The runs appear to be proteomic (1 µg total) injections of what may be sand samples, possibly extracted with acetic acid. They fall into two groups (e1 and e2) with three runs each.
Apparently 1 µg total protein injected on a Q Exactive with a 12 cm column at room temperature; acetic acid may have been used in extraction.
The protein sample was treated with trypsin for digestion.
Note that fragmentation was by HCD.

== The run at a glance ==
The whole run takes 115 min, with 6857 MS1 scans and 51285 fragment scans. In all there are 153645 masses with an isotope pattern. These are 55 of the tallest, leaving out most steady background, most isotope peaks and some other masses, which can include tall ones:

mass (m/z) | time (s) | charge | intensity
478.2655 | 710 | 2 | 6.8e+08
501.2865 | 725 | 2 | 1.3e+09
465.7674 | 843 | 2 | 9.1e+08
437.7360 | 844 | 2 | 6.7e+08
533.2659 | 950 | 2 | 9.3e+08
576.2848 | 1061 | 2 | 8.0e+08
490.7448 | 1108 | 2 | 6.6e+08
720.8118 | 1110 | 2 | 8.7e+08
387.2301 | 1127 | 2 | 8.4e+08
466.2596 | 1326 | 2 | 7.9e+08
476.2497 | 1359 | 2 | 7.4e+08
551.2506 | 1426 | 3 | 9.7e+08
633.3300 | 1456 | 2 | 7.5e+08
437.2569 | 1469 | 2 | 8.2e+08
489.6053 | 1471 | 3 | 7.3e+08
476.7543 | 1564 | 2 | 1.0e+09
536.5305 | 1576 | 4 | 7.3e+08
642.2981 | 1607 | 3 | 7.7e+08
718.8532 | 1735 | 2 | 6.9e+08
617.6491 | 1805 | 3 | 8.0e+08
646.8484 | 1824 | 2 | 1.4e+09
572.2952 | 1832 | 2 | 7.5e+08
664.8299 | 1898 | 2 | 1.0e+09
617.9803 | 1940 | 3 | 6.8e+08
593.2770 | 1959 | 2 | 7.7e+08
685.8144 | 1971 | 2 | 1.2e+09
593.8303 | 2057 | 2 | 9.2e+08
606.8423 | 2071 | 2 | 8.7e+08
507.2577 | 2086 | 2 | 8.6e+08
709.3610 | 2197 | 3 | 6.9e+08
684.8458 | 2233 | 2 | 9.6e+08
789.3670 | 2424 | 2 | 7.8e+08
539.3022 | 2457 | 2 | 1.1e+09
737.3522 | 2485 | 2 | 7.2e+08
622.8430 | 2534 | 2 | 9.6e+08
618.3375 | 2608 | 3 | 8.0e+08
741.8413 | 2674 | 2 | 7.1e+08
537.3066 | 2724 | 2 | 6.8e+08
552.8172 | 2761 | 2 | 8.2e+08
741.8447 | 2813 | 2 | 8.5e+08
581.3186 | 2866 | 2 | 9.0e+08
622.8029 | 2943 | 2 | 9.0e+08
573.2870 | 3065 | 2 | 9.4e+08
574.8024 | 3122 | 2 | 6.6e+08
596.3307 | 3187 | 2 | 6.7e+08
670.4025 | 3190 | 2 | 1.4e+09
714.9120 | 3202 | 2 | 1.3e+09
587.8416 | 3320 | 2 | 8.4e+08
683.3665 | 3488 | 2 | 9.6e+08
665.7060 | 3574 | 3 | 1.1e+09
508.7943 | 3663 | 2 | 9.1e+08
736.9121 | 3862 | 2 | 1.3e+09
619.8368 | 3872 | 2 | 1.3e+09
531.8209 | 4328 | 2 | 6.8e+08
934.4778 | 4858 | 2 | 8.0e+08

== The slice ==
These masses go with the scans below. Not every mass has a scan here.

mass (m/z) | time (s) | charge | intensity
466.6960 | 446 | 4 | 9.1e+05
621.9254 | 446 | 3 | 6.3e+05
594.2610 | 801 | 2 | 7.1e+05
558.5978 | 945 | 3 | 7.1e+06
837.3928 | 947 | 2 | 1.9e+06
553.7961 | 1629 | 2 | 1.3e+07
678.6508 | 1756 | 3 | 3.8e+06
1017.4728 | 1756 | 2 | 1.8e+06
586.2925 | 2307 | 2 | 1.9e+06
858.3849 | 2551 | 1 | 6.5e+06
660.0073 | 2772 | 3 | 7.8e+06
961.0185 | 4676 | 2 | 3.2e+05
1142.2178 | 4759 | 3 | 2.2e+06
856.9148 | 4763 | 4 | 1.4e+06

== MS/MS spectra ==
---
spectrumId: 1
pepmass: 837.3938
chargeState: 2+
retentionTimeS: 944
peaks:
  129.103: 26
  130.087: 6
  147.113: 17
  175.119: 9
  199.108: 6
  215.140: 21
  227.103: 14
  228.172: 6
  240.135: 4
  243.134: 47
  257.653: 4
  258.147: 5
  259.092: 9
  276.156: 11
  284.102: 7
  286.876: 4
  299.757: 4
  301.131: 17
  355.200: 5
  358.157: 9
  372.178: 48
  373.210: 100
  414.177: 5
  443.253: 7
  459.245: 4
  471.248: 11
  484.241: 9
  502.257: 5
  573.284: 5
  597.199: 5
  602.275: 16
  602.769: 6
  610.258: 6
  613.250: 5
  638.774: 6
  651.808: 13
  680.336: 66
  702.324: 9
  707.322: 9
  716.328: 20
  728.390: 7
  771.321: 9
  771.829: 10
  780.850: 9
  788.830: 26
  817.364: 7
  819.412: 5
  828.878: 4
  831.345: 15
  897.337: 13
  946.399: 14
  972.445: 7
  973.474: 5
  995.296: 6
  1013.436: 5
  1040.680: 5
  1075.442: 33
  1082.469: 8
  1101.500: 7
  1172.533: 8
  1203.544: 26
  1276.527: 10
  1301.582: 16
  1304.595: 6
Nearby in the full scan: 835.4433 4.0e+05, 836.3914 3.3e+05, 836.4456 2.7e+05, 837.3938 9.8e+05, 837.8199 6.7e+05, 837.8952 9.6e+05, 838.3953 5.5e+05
Ions assigned: y1-18 129.103; y1-17 130.087; y1 147.113; internal EP-28 199.108; a2 215.140; internal EP 227.103; internal VK 228.172; b2 243.134; y2-18 258.147; internal EE 259.092; y2 276.156; y3-18 355.200; b3 372.178; y3 373.210; a4 443.253; b4 471.248; y4-18 484.241; y4 502.257; y5 573.284; y10(2+) 602.275; y11(2+) 651.808; y6 702.324; y12-18(2+) 707.322; y12(2+) 716.328; b6 728.390; y13(2+) 780.850; y7 817.364; p-17(2+) 828.878; y8 946.399; b8 972.445; y9 1075.442; b9 1101.500; b10 1172.533; y10 1203.544; b11 1301.582
Sequence: IEEVKEEDEAEPEK
Confidence: 99%
Could also be: none

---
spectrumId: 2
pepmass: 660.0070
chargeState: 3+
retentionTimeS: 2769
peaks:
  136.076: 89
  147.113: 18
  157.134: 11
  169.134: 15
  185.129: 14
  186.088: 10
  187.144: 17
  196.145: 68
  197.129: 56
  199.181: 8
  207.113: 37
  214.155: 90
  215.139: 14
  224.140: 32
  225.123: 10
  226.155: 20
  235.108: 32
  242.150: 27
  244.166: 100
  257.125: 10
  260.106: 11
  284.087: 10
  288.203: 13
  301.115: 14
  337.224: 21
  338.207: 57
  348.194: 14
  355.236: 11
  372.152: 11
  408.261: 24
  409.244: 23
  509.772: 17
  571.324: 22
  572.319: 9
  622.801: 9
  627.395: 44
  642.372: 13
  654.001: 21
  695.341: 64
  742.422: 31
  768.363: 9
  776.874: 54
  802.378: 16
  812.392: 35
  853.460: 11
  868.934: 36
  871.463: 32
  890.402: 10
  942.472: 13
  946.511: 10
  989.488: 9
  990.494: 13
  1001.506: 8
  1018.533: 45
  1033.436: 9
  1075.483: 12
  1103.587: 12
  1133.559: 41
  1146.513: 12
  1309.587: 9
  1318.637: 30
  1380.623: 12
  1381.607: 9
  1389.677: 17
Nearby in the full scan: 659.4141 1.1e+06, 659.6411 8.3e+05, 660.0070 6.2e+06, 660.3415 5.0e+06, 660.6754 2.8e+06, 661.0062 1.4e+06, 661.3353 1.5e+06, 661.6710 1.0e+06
Ions assigned: immonium Y 136.076; y1 147.113; internal LA-28 157.134; internal LA 185.129; internal GQ 186.088; internal AY-28 207.113; a2 214.155; b2-18 224.140; b2-17 225.123; y2-18 226.155; internal AY 235.108; b2 242.150; y2 244.166; internal AGQ 257.125; internal GQD 301.115; b3-18 337.224; b3-17 338.207; internal LAY 348.194; b3 355.236; internal AGQD 372.152; b4-18 408.261; b4-17 409.244; y8(2+) 509.772; b5-18 571.324; y10-17(2+) 622.801; y5 627.395; p-18(3+) 654.001; y12(2+) 695.341; y6 742.422; y13-17(2+) 768.363; y13(2+) 776.874; b14-18(2+) 802.378; y14(2+) 812.392; y7-18 853.460; y15(2+) 868.934; y7 871.463; b9-18 942.472; y8-17 1001.506; y8 1018.533; y9 1133.559; y11 1318.637; y12 1389.677
Sequence: QILAYAGQDFEDNRIPK
Confidence: 99%
Could also be: none

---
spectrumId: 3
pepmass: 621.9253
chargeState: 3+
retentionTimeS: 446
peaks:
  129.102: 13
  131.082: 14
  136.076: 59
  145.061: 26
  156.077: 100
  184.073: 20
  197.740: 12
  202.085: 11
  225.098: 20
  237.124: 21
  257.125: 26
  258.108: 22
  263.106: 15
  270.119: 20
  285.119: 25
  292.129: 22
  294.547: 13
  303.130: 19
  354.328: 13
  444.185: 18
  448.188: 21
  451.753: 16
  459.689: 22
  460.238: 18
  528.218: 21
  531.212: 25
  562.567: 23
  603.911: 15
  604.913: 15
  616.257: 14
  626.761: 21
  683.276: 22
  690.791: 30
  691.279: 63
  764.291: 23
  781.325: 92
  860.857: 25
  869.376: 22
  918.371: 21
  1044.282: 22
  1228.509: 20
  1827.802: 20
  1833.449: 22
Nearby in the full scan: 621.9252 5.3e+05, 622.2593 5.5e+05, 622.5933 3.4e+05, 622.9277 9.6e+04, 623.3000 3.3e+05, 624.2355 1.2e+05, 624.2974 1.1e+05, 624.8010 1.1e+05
Ions assigned: immonium Y 136.076; b2 145.061; y1 156.077; b3-18 184.073; b3 202.085; internal SH 225.098; internal QQ 257.125; y2 270.119; b4-18 285.119; internal YQ 292.129; b4 303.130; y4 444.185; b5-18 448.188; y8(2+) 459.689; y9(2+) 528.218; y5 531.212; p-17(3+) 616.257; y11-18(2+) 626.761; y12-18(2+) 690.791; y12-17(2+) 691.279; y7-17 764.291; y8 918.371
Sequence: GSGTYQQSHHSYSSSNH
Confidence: 99%
Could also be: none

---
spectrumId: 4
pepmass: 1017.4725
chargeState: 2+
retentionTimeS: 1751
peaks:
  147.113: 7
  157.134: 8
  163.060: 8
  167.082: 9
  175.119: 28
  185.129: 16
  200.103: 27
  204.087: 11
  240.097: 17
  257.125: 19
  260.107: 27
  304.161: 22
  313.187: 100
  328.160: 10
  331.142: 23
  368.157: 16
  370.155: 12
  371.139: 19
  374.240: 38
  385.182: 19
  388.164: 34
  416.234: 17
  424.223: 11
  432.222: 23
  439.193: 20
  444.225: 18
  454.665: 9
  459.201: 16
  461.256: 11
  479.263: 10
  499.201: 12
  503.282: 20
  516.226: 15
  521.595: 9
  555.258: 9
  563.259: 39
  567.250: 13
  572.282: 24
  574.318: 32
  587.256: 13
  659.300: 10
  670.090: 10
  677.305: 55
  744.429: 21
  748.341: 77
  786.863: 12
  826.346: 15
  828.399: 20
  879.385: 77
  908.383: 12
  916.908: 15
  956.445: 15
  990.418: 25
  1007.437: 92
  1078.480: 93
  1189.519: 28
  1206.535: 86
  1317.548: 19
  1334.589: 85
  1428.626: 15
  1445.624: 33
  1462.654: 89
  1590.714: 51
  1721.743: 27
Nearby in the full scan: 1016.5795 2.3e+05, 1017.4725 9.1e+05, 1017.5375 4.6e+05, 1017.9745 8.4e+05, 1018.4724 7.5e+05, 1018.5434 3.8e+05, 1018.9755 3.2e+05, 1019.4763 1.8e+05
Ions assigned: a2 157.134; y1 175.119; b2 185.129; internal AQ 200.103; internal QQ 257.125; internal QM 260.107; y2 304.161; b3 313.187; internal QQA 328.160; internal AQM 331.142; internal QQQ 385.182; internal QMQ 388.164; a4 416.234; y3 432.222; b4 444.225; internal AQMQ 459.201; internal QMQQ 516.226; b5-17 555.258; y4 563.259; b5 572.282; y5-18 659.300; y5 677.305; y6 748.341; y13-18(2+) 786.863; b7 828.399; y7 879.385; y15-17(2+) 916.908; y8-17 990.418; y8 1007.437; y9 1078.480; y10-17 1189.519; y10 1206.535; y11-17 1317.548; y11 1334.589; y12-17 1445.624; y12 1462.654; y13 1590.714; y14 1721.743
Sequence: IAQMQQQQAQMANMQER
Confidence: 99%
Could also be: none

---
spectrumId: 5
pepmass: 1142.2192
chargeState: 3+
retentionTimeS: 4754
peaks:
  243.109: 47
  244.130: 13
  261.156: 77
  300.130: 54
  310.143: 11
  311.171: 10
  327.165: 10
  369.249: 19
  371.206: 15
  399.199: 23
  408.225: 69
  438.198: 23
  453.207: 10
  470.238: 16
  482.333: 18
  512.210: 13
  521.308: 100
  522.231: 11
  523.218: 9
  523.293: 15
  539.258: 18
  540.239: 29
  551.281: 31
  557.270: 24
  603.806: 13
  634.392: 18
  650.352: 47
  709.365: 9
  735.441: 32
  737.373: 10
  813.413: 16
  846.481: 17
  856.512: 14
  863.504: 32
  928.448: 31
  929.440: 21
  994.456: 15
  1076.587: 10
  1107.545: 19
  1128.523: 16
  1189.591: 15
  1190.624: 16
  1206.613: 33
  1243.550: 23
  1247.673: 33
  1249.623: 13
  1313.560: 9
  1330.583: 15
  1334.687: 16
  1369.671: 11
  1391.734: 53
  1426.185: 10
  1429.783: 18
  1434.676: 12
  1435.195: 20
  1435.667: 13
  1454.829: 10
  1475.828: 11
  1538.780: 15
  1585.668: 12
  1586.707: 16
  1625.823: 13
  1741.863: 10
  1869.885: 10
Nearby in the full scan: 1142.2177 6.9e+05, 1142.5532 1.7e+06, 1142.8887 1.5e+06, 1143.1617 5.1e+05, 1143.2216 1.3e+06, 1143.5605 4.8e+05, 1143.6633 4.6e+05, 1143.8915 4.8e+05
Ions assigned: b2 243.109; y2-17 244.130; y2 261.156; b3 300.130; a4 371.206; b4 399.199; y3 408.225; internal PPDQ 438.198; b5-17 453.207; b5 470.238; y4 521.308; b6-18 539.258; b6-17 540.239; internal PPDQL 551.281; b6 557.270; y5 634.392; internal PPDQLV 650.352; y6 735.441; y15(2+) 813.413; y7-17 846.481; y7 863.504; b10 994.456; b11 1107.545; b12-17 1189.591; b12 1206.613; y11 1247.673; y12 1334.687; b13 1369.671; y13 1391.734; y26-17(2+) 1426.185; y26(2+) 1434.676; y14 1538.780; y15 1625.823; y17 1869.885
Sequence: NQGVASPPDQLVYDAEDSFGSGNNVQTILFNK
Confidence: 99%
Could also be: none

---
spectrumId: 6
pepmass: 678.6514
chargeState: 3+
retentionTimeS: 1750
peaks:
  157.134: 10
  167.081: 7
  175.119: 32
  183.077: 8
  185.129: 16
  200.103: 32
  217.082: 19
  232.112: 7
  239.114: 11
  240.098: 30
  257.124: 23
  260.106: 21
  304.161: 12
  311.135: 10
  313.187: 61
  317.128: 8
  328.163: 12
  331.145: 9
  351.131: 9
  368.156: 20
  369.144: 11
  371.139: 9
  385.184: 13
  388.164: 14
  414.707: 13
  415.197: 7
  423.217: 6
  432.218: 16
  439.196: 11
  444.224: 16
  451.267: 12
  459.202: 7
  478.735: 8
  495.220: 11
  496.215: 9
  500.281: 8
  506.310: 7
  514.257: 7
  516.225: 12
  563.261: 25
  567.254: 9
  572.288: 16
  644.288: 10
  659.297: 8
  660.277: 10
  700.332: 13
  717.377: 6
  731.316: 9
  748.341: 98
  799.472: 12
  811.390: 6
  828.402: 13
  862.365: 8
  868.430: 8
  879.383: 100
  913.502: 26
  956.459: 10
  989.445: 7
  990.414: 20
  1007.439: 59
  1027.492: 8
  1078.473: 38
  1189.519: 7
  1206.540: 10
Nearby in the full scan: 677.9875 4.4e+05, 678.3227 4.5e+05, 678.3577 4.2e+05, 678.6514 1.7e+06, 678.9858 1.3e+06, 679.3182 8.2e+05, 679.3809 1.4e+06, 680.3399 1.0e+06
The same neutral mass as scan 4, at another charge and at about the same time. Shared peaks include scan 4's y2, y3, y4, y6, y7, y8, y9 and y10.
Ions assigned: a2 157.134; y1 175.119; b2 185.129; internal AQ 200.103; internal QM-28 232.112; internal QQ 257.124; internal QM 260.106; y2 304.161; b3 313.187; internal MAN 317.128; internal QQA 328.163; internal AQM 331.145; internal QQQ 385.184; internal QMQ 388.164; y3-17 415.197; y3 432.218; b4 444.224; internal AQMQ 459.202; y8-18(2+) 495.220; internal QMQQ 516.225; y4 563.261; b5 572.288; y5-18 659.297; y5-17 660.277; b6 700.332; y6-17 731.316; y6 748.341; b7-17 811.390; b7 828.402; y7-17 862.365; y7 879.383; b8 956.459; y8-18 989.445; y8-17 990.414; y8 1007.439; b9 1027.492; y9 1078.473; y10-17 1189.519; y10 1206.540
Sequence: IAQMQQQQAQMANMQER
Confidence: 99%
Could also be: none

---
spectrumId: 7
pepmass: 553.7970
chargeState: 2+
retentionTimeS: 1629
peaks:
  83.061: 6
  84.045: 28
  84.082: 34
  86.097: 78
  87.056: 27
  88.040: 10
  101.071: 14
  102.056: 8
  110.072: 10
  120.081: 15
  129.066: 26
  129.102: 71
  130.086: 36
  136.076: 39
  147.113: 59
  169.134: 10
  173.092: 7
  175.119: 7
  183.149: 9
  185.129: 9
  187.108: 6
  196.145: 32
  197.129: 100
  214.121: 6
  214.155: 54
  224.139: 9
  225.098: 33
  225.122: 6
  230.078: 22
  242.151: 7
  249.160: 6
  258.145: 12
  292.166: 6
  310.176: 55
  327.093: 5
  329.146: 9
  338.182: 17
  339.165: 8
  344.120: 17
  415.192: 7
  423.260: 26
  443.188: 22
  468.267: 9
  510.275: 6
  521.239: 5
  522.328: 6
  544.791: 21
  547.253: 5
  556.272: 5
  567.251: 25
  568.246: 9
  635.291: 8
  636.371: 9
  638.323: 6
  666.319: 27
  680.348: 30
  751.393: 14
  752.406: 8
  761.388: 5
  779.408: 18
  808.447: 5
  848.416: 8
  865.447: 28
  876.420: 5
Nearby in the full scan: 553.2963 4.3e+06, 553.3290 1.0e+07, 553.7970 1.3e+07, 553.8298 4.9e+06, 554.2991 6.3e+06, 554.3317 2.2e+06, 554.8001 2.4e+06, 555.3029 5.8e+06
Ions assigned: immonium Q-17 84.045; immonium K-17 84.082; immonium L/I 86.097; immonium N 87.056; immonium D 88.040; a1 101.071; y1-18 129.102; y1-17 130.086; immonium Y 136.076; y1 147.113; internal NV 214.121; a2 214.155; b2-18 224.139; b2-17 225.122; internal ND 230.078; b2 242.151; y2-18 292.166; y2 310.176; internal DNV 329.146; b3-18 338.182; b3-17 339.165; internal NDN 344.120; y3 423.260; internal NDNV 443.188; y4 522.328; p-18(2+) 544.791; b5-18 567.251; y5 636.371; b6-18 666.319; y6 751.393; b7-18 779.408; y7-17 848.416; y7 865.447
Sequence: QINDNVLYK
Confidence: 99%
Could also be: none

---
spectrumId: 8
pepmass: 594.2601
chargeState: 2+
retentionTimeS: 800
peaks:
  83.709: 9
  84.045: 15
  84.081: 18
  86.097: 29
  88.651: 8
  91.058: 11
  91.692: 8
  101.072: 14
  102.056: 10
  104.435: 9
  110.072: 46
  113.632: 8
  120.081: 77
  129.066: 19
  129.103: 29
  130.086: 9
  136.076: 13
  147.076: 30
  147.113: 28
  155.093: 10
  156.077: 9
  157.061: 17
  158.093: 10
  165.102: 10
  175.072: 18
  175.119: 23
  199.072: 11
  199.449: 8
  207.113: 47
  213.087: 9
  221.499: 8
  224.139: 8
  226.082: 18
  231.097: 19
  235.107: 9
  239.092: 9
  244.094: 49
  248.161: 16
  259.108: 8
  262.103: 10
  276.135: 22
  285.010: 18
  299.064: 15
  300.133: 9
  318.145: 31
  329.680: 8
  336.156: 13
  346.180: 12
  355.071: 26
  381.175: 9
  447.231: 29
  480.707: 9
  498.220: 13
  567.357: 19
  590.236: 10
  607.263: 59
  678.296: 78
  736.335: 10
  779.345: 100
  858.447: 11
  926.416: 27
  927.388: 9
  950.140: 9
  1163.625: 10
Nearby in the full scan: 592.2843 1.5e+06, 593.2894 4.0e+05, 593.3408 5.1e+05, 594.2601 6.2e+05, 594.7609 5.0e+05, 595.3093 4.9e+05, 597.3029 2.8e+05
Ions assigned: immonium F 120.081; a2 147.076; b2-18 157.061; y1-17 158.093; b2 175.072; y1 175.119; internal SF-28 207.113; internal SF 235.107; b3-18 244.094; b3 262.103; internal SFT-18 318.145; internal SFT 336.156; y3 346.180; y7-18(2+) 381.175; y4 447.231; y9-18(2+) 498.220; y5-17 590.236; y5 607.263; y6 678.296; y7 779.345; y8 926.416
Sequence: SSSFTAC[Carbamidomethyl]TNGR
Confidence: 99%
Could also be: none

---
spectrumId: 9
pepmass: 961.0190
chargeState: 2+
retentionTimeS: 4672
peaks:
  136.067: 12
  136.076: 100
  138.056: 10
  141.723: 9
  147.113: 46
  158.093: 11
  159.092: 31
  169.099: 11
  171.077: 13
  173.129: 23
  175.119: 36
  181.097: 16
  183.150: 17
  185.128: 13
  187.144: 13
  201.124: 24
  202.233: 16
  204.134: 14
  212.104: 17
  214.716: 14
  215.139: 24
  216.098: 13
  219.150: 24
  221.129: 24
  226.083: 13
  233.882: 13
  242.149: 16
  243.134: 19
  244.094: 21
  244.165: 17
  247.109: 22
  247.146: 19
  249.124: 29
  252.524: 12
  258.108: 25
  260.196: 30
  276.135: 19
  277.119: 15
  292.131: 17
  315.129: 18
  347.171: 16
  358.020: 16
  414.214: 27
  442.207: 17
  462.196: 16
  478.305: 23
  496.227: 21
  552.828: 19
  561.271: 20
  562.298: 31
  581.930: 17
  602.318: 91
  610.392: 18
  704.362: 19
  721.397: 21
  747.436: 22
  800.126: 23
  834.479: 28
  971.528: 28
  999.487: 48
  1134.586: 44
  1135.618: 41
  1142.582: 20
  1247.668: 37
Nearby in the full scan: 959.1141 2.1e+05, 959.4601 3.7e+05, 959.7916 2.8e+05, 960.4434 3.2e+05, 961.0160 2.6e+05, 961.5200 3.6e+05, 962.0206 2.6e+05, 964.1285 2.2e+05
Ions assigned: immonium Y 136.076; y1 147.113; a2 219.150; b2 247.146; y2 260.196; internal QAD 315.129; internal FQA 347.171; internal IYH 414.214; y4 478.305; b5 561.271; y6-17 704.362; y6 721.397; y7 834.479; y8 971.528; y9 1134.586; y10 1247.668
Sequence: VFQADIIYHLQDAFLK
Confidence: 99%
Could also be: none

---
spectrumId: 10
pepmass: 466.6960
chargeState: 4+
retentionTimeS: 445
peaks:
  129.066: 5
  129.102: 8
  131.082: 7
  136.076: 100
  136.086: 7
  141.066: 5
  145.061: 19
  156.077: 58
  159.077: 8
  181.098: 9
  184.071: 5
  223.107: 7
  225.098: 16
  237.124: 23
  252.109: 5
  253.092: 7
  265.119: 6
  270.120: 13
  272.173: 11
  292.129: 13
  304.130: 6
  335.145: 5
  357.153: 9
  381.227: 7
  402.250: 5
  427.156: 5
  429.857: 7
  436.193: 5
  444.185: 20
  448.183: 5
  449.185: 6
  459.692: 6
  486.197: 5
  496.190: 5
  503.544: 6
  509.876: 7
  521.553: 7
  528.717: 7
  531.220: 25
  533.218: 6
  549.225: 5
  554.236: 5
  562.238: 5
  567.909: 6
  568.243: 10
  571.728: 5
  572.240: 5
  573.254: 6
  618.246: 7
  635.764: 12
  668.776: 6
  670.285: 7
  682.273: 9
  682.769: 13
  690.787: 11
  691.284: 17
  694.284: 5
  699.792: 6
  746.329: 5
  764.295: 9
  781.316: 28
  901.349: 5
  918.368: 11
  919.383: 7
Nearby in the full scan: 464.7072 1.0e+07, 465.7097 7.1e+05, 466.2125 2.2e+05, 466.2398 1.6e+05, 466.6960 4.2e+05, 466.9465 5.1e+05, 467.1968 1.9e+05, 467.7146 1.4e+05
Same neutral mass as scan 3, at another charge and at about the same time. Recurring here: scan 3's b2, y1, y2, y4, y5, y8 and y8(2+).
Ions assigned: internal GT-28 131.082; immonium Y 136.076; internal GT-18 141.066; b2 145.061; y1 156.077; internal GT 159.077; b3-18 184.071; internal SH 225.098; internal TY-28 237.124; y2-18 252.109; y2-17 253.092; internal TY 265.119; y2 270.120; internal YQ 292.129; y3 357.153; y4-17 427.156; y4 444.185; b5-18 448.183; y8(2+) 459.692; y5 531.220; y10(2+) 571.728; y11(2+) 635.764; y12-18(2+) 690.787; y12-17(2+) 691.284; y6 694.284; y12(2+) 699.792; y7-17 764.295; y7 781.316; y8-17 901.349; y8 918.368
Sequence: GSGTYQQSHHSYSSSNH
Confidence: 99%
Could also be: none

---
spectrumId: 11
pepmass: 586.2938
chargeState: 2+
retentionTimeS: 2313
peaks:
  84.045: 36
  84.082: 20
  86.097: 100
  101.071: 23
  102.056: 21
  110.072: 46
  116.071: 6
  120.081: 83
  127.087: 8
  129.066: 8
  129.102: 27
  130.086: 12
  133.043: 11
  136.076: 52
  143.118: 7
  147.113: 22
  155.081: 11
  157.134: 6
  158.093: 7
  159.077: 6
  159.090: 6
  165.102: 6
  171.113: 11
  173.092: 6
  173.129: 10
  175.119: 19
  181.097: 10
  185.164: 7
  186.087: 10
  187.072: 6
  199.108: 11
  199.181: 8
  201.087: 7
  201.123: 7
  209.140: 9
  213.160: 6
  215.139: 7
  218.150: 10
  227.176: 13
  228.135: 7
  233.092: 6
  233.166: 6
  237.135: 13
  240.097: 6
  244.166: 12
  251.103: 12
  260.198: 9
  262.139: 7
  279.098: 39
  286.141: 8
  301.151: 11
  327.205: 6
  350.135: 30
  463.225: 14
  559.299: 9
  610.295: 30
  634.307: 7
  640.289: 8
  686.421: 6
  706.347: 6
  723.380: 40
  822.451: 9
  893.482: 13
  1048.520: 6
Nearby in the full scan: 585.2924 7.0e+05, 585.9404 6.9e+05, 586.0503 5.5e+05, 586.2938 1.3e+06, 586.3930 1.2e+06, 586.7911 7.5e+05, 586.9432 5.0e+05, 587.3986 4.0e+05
Ions assigned: immonium L/I 86.097; immonium F 120.081; immonium Y 136.076; internal AV-28 143.118; y1-17 158.093; internal DA-28 159.077; internal AV 171.113; y1 175.119; internal VL-28 185.164; internal DA 187.072; internal VL 213.160; a2 251.103; b2 279.098; internal DAV 286.141; b3 350.135; y4 463.225; y5 610.295; y6-17 706.347; y6 723.380; y7 822.451; y8 893.482
Sequence: YDAVLFSNSR
Confidence: 99%
Could also be: none

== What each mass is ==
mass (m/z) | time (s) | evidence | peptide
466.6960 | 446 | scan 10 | GSGTYQQSHHSYSSSNH
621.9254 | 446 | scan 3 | GSGTYQQSHHSYSSSNH
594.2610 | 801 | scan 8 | SSSFTAC[Carbamidomethyl]TNGR
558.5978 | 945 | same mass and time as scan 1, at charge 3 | IEEVKEEDEAEPEK
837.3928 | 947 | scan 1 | IEEVKEEDEAEPEK
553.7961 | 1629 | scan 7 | QINDNVLYK
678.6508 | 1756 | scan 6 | IAQMQQQQAQMANMQER
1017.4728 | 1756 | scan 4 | IAQMQQQQAQMANMQER
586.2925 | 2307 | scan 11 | YDAVLFSNSR
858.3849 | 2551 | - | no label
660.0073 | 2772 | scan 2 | QILAYAGQDFEDNRIPK
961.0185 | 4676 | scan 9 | VFQADIIYHLQDAFLK
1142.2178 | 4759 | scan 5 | NQGVASPPDQLVYDAEDSFGSGNNVQTILFNK
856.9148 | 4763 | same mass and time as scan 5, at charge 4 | NQGVASPPDQLVYDAEDSFGSGNNVQTILFNK